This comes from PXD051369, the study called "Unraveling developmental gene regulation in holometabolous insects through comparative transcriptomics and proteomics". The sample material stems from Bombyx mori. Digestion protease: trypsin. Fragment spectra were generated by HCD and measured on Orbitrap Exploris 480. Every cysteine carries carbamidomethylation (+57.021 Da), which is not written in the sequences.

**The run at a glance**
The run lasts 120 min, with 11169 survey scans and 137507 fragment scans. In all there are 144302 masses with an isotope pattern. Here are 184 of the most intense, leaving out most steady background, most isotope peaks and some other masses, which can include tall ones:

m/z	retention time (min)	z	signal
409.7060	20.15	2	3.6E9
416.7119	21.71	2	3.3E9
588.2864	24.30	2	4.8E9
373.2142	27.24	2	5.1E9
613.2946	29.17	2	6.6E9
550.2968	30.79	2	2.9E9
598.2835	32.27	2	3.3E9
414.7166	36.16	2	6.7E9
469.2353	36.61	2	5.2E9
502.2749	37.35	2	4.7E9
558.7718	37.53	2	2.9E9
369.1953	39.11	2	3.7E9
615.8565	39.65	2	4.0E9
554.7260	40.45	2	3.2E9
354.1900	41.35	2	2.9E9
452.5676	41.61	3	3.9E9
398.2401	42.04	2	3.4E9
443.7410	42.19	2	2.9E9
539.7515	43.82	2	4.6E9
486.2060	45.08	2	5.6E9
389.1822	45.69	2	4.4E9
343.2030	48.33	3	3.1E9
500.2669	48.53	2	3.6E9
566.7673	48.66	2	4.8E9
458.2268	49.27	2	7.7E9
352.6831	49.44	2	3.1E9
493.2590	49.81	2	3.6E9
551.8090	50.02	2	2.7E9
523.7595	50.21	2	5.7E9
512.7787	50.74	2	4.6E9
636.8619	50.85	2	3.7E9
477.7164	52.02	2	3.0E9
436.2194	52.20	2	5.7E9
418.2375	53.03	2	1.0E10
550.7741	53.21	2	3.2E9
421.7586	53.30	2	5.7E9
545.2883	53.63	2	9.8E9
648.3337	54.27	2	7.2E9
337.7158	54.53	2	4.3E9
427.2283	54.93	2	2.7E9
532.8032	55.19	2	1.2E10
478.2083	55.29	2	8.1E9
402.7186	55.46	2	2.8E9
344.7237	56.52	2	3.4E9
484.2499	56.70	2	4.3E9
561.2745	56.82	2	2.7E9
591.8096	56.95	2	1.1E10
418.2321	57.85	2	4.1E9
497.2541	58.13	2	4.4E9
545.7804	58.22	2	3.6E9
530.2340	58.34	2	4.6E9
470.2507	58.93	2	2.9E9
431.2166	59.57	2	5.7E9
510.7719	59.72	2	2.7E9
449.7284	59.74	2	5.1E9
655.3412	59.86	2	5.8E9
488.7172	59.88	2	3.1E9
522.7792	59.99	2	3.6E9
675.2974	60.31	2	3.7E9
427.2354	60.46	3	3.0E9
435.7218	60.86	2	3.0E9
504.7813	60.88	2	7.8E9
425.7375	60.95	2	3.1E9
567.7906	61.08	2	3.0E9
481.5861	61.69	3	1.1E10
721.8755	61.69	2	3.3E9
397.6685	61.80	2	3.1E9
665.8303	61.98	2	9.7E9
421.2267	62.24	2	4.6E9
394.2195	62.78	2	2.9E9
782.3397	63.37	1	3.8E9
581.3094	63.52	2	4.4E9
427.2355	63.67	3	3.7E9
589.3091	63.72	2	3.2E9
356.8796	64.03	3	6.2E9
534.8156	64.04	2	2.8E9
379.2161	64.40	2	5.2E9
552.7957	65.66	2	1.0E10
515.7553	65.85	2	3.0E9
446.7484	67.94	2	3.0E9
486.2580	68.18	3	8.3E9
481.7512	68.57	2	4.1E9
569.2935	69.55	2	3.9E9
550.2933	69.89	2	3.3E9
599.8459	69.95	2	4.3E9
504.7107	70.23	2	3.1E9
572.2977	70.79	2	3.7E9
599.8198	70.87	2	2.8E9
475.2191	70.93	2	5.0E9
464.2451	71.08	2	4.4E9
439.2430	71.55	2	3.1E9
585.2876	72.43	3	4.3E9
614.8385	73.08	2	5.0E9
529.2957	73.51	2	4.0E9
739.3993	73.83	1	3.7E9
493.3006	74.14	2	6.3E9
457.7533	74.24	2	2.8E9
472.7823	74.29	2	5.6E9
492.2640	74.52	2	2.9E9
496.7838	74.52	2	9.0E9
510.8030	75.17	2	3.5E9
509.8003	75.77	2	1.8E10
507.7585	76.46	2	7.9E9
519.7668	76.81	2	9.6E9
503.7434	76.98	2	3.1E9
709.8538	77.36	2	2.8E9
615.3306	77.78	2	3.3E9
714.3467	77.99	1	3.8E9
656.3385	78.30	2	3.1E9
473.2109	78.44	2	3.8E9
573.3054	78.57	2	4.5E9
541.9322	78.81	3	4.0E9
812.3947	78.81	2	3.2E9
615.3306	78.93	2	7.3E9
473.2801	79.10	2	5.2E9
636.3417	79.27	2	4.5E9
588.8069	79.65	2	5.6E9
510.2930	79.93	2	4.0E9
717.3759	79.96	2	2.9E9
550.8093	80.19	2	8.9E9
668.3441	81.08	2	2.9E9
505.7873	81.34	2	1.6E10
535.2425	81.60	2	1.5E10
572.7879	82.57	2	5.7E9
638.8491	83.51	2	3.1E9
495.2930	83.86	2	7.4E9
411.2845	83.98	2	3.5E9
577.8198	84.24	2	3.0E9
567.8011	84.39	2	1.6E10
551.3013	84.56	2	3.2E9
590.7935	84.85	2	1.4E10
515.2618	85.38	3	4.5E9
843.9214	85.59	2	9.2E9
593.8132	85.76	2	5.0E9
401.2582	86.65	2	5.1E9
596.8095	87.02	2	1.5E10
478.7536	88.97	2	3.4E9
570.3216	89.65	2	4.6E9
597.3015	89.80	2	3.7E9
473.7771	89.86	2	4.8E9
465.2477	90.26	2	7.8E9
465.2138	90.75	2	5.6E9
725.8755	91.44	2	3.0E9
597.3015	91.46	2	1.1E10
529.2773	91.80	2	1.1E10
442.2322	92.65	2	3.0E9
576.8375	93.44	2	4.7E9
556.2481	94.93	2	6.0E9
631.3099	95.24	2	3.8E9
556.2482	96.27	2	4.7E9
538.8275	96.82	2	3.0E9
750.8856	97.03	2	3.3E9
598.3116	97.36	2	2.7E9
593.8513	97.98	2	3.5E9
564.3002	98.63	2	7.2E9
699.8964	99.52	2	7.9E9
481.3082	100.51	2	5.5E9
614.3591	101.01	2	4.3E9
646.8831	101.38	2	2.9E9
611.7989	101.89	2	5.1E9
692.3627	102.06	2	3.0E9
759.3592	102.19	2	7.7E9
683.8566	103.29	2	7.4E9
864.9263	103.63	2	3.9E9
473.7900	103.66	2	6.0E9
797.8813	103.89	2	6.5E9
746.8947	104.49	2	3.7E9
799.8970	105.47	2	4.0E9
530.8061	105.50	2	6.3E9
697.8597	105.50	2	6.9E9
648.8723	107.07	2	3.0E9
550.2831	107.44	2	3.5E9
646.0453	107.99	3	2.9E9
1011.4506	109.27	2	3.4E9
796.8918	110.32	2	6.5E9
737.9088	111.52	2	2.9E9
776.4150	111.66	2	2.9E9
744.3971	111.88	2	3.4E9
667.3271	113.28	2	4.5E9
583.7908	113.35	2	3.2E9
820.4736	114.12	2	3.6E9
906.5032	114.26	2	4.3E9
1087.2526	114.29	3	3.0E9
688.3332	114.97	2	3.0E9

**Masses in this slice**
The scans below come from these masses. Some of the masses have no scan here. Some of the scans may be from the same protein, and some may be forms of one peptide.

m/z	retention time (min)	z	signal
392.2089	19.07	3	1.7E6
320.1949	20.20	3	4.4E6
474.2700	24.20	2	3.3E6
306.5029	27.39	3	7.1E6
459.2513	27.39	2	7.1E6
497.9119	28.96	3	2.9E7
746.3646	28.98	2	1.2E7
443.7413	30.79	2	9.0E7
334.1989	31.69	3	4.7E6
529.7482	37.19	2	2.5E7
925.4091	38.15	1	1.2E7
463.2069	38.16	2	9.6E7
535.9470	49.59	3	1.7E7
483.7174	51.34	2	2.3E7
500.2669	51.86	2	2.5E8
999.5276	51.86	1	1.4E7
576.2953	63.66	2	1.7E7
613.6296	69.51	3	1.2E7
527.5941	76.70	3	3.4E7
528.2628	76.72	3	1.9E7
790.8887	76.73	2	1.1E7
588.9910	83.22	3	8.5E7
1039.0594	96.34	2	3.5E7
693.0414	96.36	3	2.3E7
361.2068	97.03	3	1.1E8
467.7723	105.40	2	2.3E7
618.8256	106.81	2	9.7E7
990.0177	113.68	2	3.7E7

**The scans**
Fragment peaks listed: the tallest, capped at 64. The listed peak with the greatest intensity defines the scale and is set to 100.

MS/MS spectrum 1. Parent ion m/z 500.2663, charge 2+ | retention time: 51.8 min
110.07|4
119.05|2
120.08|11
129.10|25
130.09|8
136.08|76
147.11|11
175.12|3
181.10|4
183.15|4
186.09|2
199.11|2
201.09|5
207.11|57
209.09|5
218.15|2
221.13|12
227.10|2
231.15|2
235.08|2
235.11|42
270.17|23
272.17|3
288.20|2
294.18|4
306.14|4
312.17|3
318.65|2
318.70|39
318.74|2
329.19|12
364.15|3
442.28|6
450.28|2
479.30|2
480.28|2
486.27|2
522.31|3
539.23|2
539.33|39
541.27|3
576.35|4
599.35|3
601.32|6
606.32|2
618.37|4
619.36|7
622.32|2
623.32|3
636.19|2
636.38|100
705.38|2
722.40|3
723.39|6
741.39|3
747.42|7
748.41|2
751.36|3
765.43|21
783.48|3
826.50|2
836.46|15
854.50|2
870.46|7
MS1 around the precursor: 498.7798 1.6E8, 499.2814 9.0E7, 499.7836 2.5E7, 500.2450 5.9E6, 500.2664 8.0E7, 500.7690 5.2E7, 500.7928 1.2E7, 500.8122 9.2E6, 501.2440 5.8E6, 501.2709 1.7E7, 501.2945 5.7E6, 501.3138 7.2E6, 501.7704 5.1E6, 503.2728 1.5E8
Assigned peaks:
y_1 175.12
y_2 272.17
y_3 329.19
y_4 442.28
y_5 539.33
y_5 2+ 270.17
y_6 636.38
y_6 2+ 318.70
y_7 765.43
y_8 836.46
b_2 235.11
b_3 364.15
y_3-NH3 312.17
y_5-NH3 522.31
y_6-NH3 619.36
y_7-H2O 747.42
y_7-NH3 748.41
a_2 207.11
int EP-CO 199.11
int AE 201.09
int EP-H2O 209.09
int EP 227.10
immonium Y 136.08
Assignment: YAEPPLGPR
Match probability: 99%

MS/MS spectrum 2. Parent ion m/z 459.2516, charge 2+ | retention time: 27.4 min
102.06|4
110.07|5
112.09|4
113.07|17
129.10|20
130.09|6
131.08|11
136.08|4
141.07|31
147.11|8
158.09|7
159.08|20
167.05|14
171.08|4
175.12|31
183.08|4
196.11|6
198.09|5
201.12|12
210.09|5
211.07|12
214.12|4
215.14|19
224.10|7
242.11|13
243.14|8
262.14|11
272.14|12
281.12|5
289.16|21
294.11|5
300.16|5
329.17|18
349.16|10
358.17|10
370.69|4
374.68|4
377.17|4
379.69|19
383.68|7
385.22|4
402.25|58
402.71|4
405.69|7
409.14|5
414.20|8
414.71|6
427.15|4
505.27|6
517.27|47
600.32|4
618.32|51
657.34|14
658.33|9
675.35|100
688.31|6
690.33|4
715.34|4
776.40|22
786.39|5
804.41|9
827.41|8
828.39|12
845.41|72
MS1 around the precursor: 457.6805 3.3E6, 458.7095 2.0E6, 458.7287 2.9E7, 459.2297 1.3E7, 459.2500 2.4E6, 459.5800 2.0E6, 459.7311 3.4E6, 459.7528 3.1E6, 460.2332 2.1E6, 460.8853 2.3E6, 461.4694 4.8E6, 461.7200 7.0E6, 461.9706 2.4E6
Assigned peaks:
y_1 147.11
y_2 262.14
y_3 377.17
y_4 505.27
y_7 804.41
y_7 2+ 402.71
b_2 243.14
b_3 300.16
y_1-H2O 129.10
y_1-NH3 130.09
y_7-H2O 786.39
a_2 215.14
immonium E 102.06
Assignment: LEGLKDDK
Match probability: 90%

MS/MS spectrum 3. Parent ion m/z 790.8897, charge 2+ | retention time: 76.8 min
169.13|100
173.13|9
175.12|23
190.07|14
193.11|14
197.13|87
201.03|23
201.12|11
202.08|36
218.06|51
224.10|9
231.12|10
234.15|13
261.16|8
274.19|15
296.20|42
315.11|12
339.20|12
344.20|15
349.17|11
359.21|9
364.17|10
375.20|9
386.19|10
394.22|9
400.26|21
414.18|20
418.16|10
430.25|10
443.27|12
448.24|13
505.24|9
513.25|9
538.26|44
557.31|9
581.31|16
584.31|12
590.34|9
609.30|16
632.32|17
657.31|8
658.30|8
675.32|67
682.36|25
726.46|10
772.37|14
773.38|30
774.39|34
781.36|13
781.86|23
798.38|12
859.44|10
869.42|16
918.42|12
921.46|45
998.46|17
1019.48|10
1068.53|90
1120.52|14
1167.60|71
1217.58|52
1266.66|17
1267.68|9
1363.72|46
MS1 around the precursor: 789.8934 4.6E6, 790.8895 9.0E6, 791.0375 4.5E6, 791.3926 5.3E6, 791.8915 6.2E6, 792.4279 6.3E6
Assigned peaks:
y_5 538.26
y_6 675.32
y_7 774.39
y_8 921.46
y_9 1068.53
y_10 1167.60
y_10 2+ 584.31
y_11 1266.66
y_12 1363.72
y_12 2+ 682.36
b_2 218.06
b_3 315.11
b_4 414.18
b_5 513.25
y_6-NH3 658.30
a_2 190.07
a_4 386.19
int PVV 296.20
int VFF 394.22
int PVVFF 590.34
Assignment: GCPVVFFVHGGNYK
Match probability: 99%

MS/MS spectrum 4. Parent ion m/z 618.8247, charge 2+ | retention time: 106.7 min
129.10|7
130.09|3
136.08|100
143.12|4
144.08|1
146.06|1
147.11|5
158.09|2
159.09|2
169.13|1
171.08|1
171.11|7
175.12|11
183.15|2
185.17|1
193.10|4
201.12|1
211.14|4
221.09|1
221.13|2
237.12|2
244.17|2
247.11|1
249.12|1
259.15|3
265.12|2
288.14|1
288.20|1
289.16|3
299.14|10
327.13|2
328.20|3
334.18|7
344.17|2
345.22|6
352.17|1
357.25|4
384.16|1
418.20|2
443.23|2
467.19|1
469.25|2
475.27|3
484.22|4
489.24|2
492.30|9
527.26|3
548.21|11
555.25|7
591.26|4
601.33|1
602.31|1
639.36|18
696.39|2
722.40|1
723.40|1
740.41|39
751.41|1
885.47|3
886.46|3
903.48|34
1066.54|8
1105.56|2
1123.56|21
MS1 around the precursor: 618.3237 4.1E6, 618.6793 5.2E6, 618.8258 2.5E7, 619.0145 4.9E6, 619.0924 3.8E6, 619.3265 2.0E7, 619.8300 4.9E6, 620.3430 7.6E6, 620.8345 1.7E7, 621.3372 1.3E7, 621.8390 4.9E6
Assigned peaks:
y_1 175.12
y_2 288.20
y_3 345.22
y_4 492.30
y_5 639.36
y_6 740.41
y_7 903.48
y_8 1066.54
y_9 1123.56
b_2 171.11
b_3 334.18
y_1-NH3 158.09
y_3-NH3 328.20
y_4-NH3 475.27
y_6-H2O 722.40
y_7-H2O 885.47
y_7-H2O 2+ 443.23
y_9-H2O 1105.56
a_2 143.12
int GY-CO 193.10
int GY 221.09
int TF-CO 221.13
int YT-CO 237.12
int YT-H2O 247.11
int TF 249.12
int YT 265.12
int YY-CO 299.14
int YY 327.13
int FFG 352.17
int GYY 384.16
immonium Y 136.08
Assignment: LGYYTFFGIR
Match probability: 99%

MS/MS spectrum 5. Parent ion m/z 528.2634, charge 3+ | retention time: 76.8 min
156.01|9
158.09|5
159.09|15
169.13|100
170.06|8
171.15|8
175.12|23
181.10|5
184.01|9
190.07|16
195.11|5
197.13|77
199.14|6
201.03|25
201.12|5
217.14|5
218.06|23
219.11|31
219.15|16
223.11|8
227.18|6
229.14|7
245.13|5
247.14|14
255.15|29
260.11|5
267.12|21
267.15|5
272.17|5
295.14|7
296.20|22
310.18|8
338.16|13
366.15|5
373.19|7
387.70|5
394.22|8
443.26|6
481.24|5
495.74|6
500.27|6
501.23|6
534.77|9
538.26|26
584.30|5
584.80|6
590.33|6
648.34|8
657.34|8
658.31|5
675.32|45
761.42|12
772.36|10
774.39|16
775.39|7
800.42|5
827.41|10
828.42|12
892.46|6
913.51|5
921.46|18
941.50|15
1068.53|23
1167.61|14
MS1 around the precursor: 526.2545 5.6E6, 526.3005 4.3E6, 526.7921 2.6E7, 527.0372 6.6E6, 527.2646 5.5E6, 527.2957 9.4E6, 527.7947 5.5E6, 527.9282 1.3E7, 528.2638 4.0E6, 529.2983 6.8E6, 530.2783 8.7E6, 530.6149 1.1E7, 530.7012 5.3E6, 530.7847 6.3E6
Assigned peaks:
y_2 310.18
y_4 481.24
y_5 538.26
y_6 675.32
y_6 2+ 338.16
y_7 774.39
y_7 2+ 387.70
y_8 921.46
y_9 1068.53
y_9 2+ 534.77
y_10 1167.61
y_10 2+ 584.30
b_2 218.06
a_2 190.07
int PVV 296.20
int HGGN 366.15
int VFF 394.22
int PVVF 443.26
int PVVFF 590.33
y_10 2+ isotope 584.80
Assignment: GCPVVFFVHGGNYK as its M+2 isotope
Match probability: 99%

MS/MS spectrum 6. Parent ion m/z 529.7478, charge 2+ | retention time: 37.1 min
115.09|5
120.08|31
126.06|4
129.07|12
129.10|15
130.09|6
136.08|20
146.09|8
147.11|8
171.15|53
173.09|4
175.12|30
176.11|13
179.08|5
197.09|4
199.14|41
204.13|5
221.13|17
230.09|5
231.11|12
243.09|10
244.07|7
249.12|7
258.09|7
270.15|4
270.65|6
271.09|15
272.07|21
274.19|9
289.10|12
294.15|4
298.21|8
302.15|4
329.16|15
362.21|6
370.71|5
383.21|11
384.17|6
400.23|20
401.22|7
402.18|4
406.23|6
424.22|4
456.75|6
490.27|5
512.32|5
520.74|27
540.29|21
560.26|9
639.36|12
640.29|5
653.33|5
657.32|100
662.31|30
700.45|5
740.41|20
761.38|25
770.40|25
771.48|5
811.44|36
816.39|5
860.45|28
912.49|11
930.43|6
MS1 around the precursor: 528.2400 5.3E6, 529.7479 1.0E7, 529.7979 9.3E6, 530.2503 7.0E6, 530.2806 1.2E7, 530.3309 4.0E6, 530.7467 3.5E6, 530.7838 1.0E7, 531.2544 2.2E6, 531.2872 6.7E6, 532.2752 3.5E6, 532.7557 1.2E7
Assigned peaks:
y_1 175.12
y_3 400.23
y_4 560.26
y_5 657.32
y_5 2+ 329.16
y_6 770.40
y_7 930.43
b_2 289.10
y_3-NH3 383.21
y_5-NH3 640.29
b_2-H2O 271.09
b_2-NH3 272.07
prec-H2O 2+ 520.74
Assignment: QCLPCPQR
Match probability: 99%
Further peaks fit a co-eluting peptide: VVVVGDQSAGK (2+), giving y_1 147.11, b_2 199.14, y_2 204.13, b_3 298.21, y_4 362.21, y_5 490.27, y_7 662.31, y_8 761.38, y_9 860.45

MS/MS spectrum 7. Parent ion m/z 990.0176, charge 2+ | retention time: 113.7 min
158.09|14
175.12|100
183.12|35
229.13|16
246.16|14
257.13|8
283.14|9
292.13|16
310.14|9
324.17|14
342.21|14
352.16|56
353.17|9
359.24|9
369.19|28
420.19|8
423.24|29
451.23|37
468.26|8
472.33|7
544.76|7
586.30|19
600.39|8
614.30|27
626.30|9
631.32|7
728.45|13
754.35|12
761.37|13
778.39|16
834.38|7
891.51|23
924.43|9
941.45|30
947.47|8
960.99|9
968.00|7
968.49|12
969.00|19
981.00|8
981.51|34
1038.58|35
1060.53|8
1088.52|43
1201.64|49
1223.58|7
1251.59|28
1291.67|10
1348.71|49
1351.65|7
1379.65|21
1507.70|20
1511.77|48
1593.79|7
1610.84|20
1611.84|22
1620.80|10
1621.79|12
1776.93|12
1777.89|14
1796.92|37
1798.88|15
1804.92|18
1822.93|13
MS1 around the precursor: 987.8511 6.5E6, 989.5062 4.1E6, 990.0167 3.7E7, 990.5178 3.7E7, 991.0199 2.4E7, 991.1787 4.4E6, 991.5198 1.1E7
Assigned peaks: no assignments
Assignment: unidentified

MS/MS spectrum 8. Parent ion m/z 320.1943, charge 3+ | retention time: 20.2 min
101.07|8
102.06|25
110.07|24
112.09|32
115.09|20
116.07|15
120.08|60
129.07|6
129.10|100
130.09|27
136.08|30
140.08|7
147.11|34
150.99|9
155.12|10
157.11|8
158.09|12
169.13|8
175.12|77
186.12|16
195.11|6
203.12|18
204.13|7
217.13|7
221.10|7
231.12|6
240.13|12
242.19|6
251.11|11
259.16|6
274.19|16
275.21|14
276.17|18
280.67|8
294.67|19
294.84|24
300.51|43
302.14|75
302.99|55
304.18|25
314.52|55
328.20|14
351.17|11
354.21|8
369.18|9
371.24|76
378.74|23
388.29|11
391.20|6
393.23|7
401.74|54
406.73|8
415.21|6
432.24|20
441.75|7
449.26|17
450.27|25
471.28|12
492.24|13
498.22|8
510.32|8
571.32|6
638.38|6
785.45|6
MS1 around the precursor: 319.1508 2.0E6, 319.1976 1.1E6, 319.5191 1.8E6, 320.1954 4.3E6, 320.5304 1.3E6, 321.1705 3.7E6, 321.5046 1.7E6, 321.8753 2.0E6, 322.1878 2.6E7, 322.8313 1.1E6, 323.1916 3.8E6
Assigned peaks:
y_1 175.12
y_2 274.19
y_3 371.24
y_3 2+ 186.12
y_5 2+ 328.20
y_6 2+ 401.74
b_2 304.18
b_3 432.24
b_4 2+ 294.67
y_1-H2O 157.11
y_1-NH3 158.09
y_3-NH3 354.21
y_4-NH3 510.32
y_5-NH3 638.38
y_6-NH3 785.45
y_6-NH3 2+ 393.23
b_3-NH3 415.21
b_4-NH3 571.32
prec-NH3 3+ 314.52
immonium Q 101.07
immonium R-NH3 112.09
immonium F 120.08
Assignment: RFQRPVR
Match probability: 99%

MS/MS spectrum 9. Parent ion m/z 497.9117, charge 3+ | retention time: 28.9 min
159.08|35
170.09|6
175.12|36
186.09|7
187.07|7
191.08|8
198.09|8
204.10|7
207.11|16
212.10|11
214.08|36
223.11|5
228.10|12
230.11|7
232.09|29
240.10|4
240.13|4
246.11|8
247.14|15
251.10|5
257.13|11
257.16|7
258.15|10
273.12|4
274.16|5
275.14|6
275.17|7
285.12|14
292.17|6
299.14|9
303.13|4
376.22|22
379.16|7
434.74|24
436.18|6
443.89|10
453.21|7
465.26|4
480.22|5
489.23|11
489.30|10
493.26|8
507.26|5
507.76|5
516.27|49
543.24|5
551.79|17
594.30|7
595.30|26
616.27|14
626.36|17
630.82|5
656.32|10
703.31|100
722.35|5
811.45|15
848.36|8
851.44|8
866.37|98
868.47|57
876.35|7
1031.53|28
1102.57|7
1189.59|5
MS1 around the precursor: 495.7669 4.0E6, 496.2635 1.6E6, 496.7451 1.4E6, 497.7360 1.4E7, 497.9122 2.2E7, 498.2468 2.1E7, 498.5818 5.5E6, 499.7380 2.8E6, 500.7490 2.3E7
Assigned peaks:
y_2 275.17
y_3 376.22
y_4 489.30
y_5 626.36
y_7 811.45
y_8 868.47
y_8 2+ 434.74
y_9 1031.53
y_9 2+ 516.27
y_10 1102.57
y_10 2+ 551.79
y_11 1189.59
y_11 2+ 595.30
y_12 2+ 630.82
b_3 232.09
b_4 303.13
b_10 866.37
y_2-H2O 257.16
y_2-NH3 258.15
y_8-NH3 851.44
y_9-H2O 2+ 507.26
y_9-NH3 2+ 507.76
b_3-H2O 214.08
b_4-H2O 285.12
b_10-H2O 848.36
a_3 204.10
int SA 159.08
int GQ 186.09
int TQ-H2O 212.10
int SAS-H2O 228.10
int TQ 230.11
int SAS 246.11
int SAYG 379.16
Assignment: SGSASAYGGQHLTQK
Match probability: 99%

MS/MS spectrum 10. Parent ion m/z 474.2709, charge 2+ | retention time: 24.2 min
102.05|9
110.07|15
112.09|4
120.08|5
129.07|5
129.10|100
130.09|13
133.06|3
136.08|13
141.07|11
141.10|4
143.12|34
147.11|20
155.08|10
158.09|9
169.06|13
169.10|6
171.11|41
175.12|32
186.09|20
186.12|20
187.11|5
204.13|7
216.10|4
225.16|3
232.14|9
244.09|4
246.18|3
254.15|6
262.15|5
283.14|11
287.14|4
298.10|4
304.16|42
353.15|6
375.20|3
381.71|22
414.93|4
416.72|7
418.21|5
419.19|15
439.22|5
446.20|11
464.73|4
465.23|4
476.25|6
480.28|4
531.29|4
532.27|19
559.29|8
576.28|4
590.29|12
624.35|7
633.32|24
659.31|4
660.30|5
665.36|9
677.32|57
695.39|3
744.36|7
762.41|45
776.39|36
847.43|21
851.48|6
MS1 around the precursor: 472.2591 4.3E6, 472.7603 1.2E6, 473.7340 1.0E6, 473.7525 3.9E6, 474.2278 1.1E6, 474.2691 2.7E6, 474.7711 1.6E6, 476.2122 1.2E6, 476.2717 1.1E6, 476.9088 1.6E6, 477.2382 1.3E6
Assigned peaks:
y_1 147.11
y_2 204.13
y_4 480.28
y_6 665.36
y_7 762.41
y_7 2+ 381.71
b_2 186.12
y_1-H2O 129.10
y_1-NH3 130.09
y_2-NH3 187.11
b_2-NH3 169.10
immonium Y 136.08
Assignment: GKPGQYIGK
Match probability: 80%
Further peaks fit a co-eluting peptide: VAVSNTAER (2+), giving b_2 171.11, y_1 175.12, y_2 304.16, y_3 375.20, y_4 476.25, y_5 590.29, y_6 677.32, y_7 776.39, y_8 847.43

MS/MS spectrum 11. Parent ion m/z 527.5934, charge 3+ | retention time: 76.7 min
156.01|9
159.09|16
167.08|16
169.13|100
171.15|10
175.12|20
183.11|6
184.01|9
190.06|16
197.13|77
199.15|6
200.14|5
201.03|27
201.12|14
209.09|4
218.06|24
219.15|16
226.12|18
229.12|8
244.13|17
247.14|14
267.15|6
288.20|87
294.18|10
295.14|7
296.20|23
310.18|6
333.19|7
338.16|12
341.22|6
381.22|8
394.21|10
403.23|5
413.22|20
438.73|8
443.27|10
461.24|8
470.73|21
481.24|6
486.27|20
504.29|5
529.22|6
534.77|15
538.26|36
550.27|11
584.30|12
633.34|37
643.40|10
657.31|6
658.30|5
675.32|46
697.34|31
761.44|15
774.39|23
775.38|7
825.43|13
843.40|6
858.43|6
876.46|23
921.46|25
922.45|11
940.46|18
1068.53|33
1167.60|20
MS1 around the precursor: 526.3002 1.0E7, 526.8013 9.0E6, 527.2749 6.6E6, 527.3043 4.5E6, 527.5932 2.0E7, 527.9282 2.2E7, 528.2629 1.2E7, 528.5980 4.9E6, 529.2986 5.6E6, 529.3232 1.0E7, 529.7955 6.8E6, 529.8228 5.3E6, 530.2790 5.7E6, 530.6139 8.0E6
The same neutral mass as scan 3, at another charge and at about the same time. The peaks in common include that scan's b_2, y_5, y_6, y_7, y_8, y_9, y_10 and y_10 2+.
Assigned peaks:
y_2 310.18
y_4 481.24
y_5 538.26
y_6 675.32
y_6 2+ 338.16
y_7 774.39
y_8 921.46
y_8 2+ 461.24
y_9 1068.53
y_9 2+ 534.77
y_10 1167.60
y_10 2+ 584.30
b_2 218.06
y_6-NH3 658.30
a_2 190.06
int PVV 296.20
int VFF 394.21
int PVVF 443.27
Assignment: GCPVVFFVHGGNYK
Match probability: 99%

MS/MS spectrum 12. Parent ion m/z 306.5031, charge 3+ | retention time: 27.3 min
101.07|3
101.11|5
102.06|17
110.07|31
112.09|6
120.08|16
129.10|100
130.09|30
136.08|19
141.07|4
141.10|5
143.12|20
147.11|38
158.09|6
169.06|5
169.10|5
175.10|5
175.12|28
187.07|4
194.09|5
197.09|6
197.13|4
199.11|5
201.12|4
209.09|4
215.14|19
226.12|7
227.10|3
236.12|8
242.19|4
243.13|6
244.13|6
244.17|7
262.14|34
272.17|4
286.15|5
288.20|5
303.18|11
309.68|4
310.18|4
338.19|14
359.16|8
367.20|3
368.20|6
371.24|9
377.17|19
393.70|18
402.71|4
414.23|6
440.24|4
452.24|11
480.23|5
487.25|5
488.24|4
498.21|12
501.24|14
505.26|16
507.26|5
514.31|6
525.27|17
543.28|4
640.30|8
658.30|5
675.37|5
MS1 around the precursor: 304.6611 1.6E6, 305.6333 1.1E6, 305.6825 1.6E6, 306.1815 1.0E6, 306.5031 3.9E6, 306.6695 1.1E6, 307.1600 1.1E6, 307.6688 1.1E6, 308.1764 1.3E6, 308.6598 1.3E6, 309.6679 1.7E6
Same neutral mass as scan 2, in a different charge state and at about the same time. The peaks in common include that scan's b_2, y_1, y_2, y_3, y_4 and y_7 2+.
Assigned peaks:
y_1 147.11
y_2 262.14
y_3 377.17
y_4 505.26
y_5 2+ 309.68
y_6 675.37
y_6 2+ 338.19
y_7 2+ 402.71
b_2 243.13
y_1-H2O 129.10
y_1-NH3 130.09
y_2-H2O 244.13
y_3-H2O 359.16
y_4-H2O 487.25
y_4-NH3 488.24
y_7-H2O 2+ 393.70
a_2 215.14
int GLKD 414.23
immonium K 101.11
immonium E 102.06
Assignment: LEGLKDDK
Match probability: 99%

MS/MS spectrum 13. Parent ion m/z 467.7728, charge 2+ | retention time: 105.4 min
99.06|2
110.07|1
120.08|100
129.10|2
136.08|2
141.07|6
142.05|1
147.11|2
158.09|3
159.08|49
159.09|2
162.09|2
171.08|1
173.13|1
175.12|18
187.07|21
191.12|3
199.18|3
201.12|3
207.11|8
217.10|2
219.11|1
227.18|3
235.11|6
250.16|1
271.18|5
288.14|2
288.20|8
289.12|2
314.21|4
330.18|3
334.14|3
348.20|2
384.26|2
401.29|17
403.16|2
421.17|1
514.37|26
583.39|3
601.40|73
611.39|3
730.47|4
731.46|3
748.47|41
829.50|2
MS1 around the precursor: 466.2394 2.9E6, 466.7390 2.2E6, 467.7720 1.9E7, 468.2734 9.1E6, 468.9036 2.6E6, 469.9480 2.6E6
Assigned peaks:
y_1 175.12
y_2 288.20
y_3 401.29
y_4 514.37
y_5 601.40
y_6 748.47
b_2 187.07
b_3 334.14
b_4 421.17
y_1-NH3 158.09
y_2-NH3 271.18
y_3-NH3 384.26
y_5-H2O 583.39
y_6-H2O 730.47
b_4-H2O 403.16
a_2 159.08
int SL-CO 173.13
int AF-CO 191.12
int LL-CO 199.18
int SL 201.12
int FS-CO 207.11
int FS-H2O 217.10
int AF 219.11
int LL 227.18
int FS 235.11
int SLL 314.21
int FSL-H2O 330.18
int FSL 348.20
immonium F 120.08
Assignment: DAFSLLLR
Match probability: 99%

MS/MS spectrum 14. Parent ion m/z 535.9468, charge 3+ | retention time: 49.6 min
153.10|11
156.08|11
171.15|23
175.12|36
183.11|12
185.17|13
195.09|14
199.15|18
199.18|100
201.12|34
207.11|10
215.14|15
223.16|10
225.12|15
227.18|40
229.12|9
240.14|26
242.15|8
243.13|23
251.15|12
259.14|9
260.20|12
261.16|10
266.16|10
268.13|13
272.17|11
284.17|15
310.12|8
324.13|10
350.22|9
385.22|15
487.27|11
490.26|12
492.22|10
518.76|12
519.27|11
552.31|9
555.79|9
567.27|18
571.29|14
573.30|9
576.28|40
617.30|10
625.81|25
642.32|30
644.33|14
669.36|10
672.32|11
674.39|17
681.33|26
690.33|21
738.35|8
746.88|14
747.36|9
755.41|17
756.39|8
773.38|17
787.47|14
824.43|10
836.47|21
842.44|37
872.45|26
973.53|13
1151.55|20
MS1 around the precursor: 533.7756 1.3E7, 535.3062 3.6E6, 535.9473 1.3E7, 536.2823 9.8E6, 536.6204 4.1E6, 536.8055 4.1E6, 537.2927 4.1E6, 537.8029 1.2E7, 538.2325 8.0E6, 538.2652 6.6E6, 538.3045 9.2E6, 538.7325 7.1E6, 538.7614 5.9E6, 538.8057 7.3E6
Assigned peaks:
y_2 284.17
y_3 385.22
y_5 571.29
y_6 642.32
y_7 755.41
y_8 842.44
y_9 2+ 490.26
y_10 2+ 518.76
y_11 1151.55
y_11 2+ 576.28
y_12 2+ 625.81
y_13 2+ 690.33
y_14 2+ 746.88
b_2 227.18
y_2-H2O 266.16
y_8-H2O 824.43
y_11-H2O 2+ 567.27
y_12-NH3 2+ 617.30
y_13-H2O 2+ 681.33
a_2 199.18
int SI-H2O 183.11
int GH 195.09
int SI 201.12
int LE-CO 215.14
int LE-H2O 225.12
int EV 229.12
int IAG 242.15
int LE 243.13
int N[+0.9840]GH 310.12
Assignment: ILEVN[+0.9840]GHSIAGETHK
Match probability: 99%

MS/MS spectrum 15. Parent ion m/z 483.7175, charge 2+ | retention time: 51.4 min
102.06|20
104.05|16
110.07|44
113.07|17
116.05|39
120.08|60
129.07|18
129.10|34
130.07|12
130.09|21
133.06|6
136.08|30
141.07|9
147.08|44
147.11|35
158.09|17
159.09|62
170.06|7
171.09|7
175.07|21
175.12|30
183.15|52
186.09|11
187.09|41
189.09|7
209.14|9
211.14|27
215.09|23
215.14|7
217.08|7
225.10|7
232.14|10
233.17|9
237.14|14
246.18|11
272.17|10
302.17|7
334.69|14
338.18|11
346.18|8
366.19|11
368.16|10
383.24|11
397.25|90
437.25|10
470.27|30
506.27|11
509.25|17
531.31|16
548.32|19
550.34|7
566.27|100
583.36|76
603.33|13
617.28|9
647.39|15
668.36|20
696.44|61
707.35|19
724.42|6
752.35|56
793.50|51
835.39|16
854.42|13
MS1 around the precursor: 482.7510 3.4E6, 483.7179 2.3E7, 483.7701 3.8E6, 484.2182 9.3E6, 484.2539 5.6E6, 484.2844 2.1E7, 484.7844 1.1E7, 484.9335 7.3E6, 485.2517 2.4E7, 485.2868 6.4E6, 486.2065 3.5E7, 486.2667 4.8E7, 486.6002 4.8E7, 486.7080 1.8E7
Assigned peaks: no assignments
Assignment: none found

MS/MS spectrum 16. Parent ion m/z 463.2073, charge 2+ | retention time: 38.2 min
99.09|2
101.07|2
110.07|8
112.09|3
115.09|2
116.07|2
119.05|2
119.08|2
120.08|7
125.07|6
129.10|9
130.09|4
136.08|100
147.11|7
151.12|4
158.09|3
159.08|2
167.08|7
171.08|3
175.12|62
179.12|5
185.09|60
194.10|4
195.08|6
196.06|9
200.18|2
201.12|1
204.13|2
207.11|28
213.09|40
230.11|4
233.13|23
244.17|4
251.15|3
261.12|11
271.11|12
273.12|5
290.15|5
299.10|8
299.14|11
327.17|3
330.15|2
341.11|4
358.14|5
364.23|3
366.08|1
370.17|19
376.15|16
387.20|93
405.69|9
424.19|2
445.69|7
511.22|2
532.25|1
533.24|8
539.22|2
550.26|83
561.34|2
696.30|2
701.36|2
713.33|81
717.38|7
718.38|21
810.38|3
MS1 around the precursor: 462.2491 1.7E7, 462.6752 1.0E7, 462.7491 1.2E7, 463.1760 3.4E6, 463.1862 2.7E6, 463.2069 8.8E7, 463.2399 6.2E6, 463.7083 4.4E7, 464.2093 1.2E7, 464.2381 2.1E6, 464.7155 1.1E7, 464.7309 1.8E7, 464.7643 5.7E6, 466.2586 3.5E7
Assigned peaks:
y_1 175.12
y_2 290.15
y_3 387.20
y_4 550.26
y_5 713.33
y_6 810.38
y_6 2+ 405.69
b_2 213.09
b_3 376.15
b_4 539.22
y_1-NH3 158.09
y_2-NH3 273.12
y_3-NH3 370.17
y_4-H2O 532.25
y_4-NH3 533.24
y_5-NH3 696.30
b_2-H2O 195.08
b_3-H2O 358.14
a_2 185.09
a_4 511.22
int PY-CO 233.13
int PY 261.12
int PYY 424.19
immonium R-NH3 112.09
immonium Y 136.08
Assignment: DPYYPDR
Match probability: 99%

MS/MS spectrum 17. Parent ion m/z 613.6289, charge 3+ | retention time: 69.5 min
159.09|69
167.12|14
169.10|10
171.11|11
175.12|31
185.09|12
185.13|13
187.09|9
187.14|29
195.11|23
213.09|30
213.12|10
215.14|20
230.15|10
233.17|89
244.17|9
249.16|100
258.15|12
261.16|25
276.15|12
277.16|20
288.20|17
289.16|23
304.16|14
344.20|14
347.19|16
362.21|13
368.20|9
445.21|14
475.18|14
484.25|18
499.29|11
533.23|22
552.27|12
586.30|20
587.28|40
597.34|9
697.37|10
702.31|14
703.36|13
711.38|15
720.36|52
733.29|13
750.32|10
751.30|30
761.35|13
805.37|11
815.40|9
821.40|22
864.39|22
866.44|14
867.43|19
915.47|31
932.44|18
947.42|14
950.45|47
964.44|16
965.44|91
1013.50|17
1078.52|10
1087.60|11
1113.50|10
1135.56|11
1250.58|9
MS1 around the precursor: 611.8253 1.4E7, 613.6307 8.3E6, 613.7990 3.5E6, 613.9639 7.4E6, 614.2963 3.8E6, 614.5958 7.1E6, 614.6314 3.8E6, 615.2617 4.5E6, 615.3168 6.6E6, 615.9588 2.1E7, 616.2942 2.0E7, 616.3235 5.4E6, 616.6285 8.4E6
Assigned peaks:
y_2 276.15
y_3 347.19
y_4 484.25
y_5 597.34
y_6 711.38
y_8 915.47
y_9 1078.52
y_10 1135.56
y_11 1250.58
y_14 2+ 805.37
b_2 230.15
b_7 761.35
y_2-H2O 258.15
b_2-NH3 213.12
Assignment: KTPDFDGYGFNLHAEK
Match probability: 90%

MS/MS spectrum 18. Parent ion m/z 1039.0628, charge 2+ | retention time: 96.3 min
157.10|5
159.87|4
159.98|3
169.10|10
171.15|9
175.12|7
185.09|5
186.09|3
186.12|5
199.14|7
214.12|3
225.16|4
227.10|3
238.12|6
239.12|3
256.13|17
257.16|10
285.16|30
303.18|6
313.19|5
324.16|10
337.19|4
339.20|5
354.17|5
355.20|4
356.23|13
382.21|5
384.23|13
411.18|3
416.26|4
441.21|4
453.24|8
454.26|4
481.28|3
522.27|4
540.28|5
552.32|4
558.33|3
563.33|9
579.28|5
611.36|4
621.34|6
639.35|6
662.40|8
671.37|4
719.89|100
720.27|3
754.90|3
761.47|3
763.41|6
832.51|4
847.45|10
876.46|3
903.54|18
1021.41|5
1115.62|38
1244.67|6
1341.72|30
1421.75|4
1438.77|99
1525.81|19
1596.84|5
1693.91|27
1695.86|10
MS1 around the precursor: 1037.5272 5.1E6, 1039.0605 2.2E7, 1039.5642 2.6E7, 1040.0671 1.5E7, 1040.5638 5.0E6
Assigned peaks:
y_1 175.12
y_2 303.18
y_3 416.26
y_4 563.33
y_5 662.40
y_6 761.47
y_7 832.51
y_8 903.54
y_10 1115.62
y_11 1244.67
y_12 1341.72
y_12 2+ 671.37
y_13 1438.77
y_13 2+ 719.89
y_14 1525.81
y_14 2+ 763.41
y_15 1596.84
y_16 1693.91
y_16 2+ 847.45
b_2 199.14
b_4 313.19
b_5 384.23
b_6 481.28
b_7 552.32
b_8 639.35
y_13-NH3 1421.75
b_8-H2O 621.34
a_2 171.15
a_5 356.23
a_8 611.36
int VG 157.10
int AP 169.10
int SP 185.09
int GGA 186.09
int VGG 214.12
int PE 227.10
int PAS-H2O 238.12
int PAS 256.13
int VGGA 285.16
int PPE 324.16
int PASPPE 579.28
Assignment: VVGGAPASPPEPDAAVVFIQR
Match probability: 99%

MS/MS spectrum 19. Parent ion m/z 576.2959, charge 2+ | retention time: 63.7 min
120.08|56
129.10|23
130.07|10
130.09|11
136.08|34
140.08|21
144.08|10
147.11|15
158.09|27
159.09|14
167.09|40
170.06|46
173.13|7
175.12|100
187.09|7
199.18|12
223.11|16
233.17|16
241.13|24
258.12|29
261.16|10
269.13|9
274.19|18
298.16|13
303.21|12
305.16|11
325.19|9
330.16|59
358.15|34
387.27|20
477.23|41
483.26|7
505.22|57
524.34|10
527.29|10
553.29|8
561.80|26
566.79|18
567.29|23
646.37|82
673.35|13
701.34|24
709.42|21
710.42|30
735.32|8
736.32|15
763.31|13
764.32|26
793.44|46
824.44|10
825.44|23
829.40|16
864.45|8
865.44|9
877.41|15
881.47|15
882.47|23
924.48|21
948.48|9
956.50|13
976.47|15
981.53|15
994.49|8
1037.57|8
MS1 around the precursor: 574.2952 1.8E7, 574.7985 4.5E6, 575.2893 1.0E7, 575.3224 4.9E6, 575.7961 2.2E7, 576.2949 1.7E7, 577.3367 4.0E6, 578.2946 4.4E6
Assigned peaks: no assignments
Assignment: unknown

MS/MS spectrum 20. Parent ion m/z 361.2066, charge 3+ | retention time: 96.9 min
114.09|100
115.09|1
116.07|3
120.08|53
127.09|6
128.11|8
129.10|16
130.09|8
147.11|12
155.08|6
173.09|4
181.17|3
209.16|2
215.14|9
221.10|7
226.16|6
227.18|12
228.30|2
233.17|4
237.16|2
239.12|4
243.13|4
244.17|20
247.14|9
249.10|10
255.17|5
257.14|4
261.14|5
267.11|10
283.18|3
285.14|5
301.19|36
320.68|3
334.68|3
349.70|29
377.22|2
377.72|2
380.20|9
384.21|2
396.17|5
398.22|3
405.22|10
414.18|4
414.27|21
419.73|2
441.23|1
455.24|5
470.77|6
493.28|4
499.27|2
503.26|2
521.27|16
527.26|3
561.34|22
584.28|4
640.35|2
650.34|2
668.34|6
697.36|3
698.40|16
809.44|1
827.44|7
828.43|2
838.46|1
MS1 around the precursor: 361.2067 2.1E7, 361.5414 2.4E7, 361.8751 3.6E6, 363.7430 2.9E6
Assigned peaks: no assignments
Assignment: no confident match

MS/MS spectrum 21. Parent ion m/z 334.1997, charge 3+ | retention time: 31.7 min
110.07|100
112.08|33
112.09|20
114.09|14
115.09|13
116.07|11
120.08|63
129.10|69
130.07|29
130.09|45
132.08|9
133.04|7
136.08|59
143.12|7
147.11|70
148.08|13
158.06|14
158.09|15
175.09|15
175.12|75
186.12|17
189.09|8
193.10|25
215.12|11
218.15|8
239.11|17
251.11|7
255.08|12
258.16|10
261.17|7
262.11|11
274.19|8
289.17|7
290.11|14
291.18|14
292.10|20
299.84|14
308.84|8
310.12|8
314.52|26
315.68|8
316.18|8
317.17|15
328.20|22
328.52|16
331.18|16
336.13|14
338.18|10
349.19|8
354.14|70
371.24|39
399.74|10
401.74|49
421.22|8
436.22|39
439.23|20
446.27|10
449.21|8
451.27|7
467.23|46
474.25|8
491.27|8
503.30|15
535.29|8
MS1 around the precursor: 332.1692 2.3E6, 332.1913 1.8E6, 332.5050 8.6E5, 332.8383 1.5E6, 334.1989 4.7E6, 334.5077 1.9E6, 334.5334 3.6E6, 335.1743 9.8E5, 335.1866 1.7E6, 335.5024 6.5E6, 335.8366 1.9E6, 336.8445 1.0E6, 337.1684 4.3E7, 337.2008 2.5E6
Against scan 8, the neutral mass is about 42.02 Da heavier. Shared peaks include that scan's y_1, y_2, y_3, y_3 2+, y_5 2+ and y_6 2+. Shifted by that mass, divided by the ion's charge: that scan's b_3 to 474.25, b_4 2+ to 315.68.
Assigned peaks:
y_1 175.12
y_2 274.19
y_3 371.24
y_3 2+ 186.12
y_5 2+ 328.20
y_6 2+ 401.74
b_3 474.25
b_4 2+ 315.68
y_1-NH3 158.09
prec-NH3 3+ 328.52
immonium R-NH3 112.09
immonium F 120.08
Assignment: [+42.0106]-RFQRPVR
Match probability: 85%

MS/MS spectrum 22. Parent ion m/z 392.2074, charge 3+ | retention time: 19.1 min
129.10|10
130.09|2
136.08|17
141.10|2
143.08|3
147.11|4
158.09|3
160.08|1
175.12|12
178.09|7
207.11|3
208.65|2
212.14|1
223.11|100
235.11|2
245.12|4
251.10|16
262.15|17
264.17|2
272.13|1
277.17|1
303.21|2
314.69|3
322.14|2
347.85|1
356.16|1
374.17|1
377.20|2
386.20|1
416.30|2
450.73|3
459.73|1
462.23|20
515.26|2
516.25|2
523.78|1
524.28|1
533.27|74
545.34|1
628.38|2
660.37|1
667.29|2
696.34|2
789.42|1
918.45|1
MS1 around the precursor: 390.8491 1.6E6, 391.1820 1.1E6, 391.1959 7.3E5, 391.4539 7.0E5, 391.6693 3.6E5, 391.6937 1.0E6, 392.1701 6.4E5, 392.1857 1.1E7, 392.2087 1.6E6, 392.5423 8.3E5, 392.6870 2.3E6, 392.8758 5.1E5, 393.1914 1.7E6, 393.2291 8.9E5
Assigned peaks:
y_1 175.12
y_2 303.21
y_4 545.34
y_5 660.37
y_6 789.42
y_7 918.45
y_7 2+ 459.73
y_8 2+ 523.78
b_3 386.20
y_1-NH3 158.09
y_4-H2O 2+ 264.17
y_7-H2O 2+ 450.73
y_8-NH3 2+ 515.26
y_8 2+ isotope 524.28
Assignment: QKQ[+0.9840]EDLEKR
Match probability: 85%

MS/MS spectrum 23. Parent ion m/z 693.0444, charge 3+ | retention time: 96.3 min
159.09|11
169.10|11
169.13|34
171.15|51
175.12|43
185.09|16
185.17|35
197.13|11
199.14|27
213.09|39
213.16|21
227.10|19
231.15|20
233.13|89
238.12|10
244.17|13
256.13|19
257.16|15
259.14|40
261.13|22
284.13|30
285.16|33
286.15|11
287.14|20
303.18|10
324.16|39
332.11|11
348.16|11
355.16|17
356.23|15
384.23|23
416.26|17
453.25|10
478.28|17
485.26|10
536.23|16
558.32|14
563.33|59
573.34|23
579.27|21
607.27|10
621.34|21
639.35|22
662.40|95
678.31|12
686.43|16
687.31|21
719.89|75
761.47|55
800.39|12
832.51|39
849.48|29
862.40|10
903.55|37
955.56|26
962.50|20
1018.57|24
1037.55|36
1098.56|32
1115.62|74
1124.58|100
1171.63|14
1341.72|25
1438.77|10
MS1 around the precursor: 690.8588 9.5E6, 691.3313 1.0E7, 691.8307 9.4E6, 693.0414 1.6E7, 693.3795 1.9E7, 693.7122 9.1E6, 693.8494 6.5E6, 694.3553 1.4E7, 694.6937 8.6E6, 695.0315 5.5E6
The same neutral mass as scan 18, in a different charge state and at about the same time. Recurring here: that scan's y_5, y_6, y_7, y_8, y_10, y_12, y_13 and y_13 2+.
Assigned peaks:
y_1 175.12
y_2 303.18
y_3 416.26
y_4 563.33
y_5 662.40
y_6 761.47
y_7 832.51
y_8 903.55
y_9 1018.57
y_10 1115.62
y_10 2+ 558.32
y_12 1341.72
y_13 1438.77
y_13 2+ 719.89
b_2 199.14
b_5 384.23
b_8 639.35
b_11 962.50
y_2-NH3 286.15
b_8-H2O 621.34
a_2 171.15
a_5 356.23
int AP 169.10
int SP 185.09
int PD 213.09
int PE 227.10
int PAS-H2O 238.12
int PAS 256.13
int PDA 284.13
int VGGA 285.16
int PPE 324.16
int PPEPDA 607.27
Assignment: VVGGAPASPPEPDAAVVFIQR
Match probability: 99%

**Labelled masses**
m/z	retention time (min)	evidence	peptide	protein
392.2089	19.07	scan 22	QKQ[+0.9840]EDLEKR	Centrosomal protein of 131 kDa (A0A8R2QYK2)
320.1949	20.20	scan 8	RFQRPVR	Carboxylesterase (Q1HQ05)
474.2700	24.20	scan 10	GKPGQYIGK (uncertain)	PDZ domain-containing protein (A0A8R2AG80), if the peptide is right
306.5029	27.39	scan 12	LEGLKDDK	Carboxylesterase (Q1HQ05)
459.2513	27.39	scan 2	LEGLKDDK	Carboxylesterase (Q1HQ05)
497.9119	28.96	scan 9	SGSASAYGGQHLTQK	Carboxylesterase (Q1HQ05)
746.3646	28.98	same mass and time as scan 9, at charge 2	SGSASAYGGQHLTQK	Carboxylesterase (Q1HQ05)
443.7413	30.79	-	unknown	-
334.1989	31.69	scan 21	[+42.0106]-RFQRPVR	Carboxylesterase (Q1HQ05)
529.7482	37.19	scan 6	QCLPCPQR	Carboxylesterase (Q1HQ05)
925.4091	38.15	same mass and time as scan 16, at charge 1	DPYYPDR	Carboxylesterase (Q1HQ05)
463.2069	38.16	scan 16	DPYYPDR	Carboxylesterase (Q1HQ05)
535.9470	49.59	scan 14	ILEVN[+0.9840]GHSIAGETHK	PDZ domain-containing protein (A0A8R2AG80)
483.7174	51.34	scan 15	unknown	-
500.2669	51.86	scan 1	YAEPPLGPR	Carboxylesterase (Q1HQ05)
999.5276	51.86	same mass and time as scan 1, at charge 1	YAEPPLGPR	Carboxylesterase (Q1HQ05)
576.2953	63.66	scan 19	unknown	-
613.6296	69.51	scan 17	KTPDFDGYGFNLHAEK	PDZ domain-containing protein (A0A8R2AG80)
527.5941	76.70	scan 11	GCPVVFFVHGGNYK	Carboxylesterase (Q1HQ05)
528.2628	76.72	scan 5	GCPVVFFVHGGNYK as its M+2 isotope	Carboxylesterase (Q1HQ05)
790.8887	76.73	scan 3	GCPVVFFVHGGNYK	Carboxylesterase (Q1HQ05)
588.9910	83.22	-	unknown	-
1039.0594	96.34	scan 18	VVGGAPASPPEPDAAVVFIQR	Carboxylesterase (Q1HQ05)
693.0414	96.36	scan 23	VVGGAPASPPEPDAAVVFIQR	Carboxylesterase (Q1HQ05)
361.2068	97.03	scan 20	unknown	-
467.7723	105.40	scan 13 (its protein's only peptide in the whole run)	DAFSLLLR	Choline transporter-like protein (A0A8R2C783) (rests on one peptide)
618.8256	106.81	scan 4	LGYYTFFGIR	Carboxylesterase (Q1HQ05)
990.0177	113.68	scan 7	unknown	-

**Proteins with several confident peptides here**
- Scans 1, 2, 3, 4, 5, 6, 8, 9, 11, 12, 16, 18, 21 and 23: 9 peptides of Carboxylesterase (732947, Q1HQ05). These scans cover residues 21-41, 48-81, 93-107 and 130-158 of its 691 residues.
- Scans 14 and 17: 2 peptides of PDZ domain-containing protein (A0A8R2AG80). These scans cover residues 18-33 and 60-74 of its 168 residues. Scan 10 may belong here too.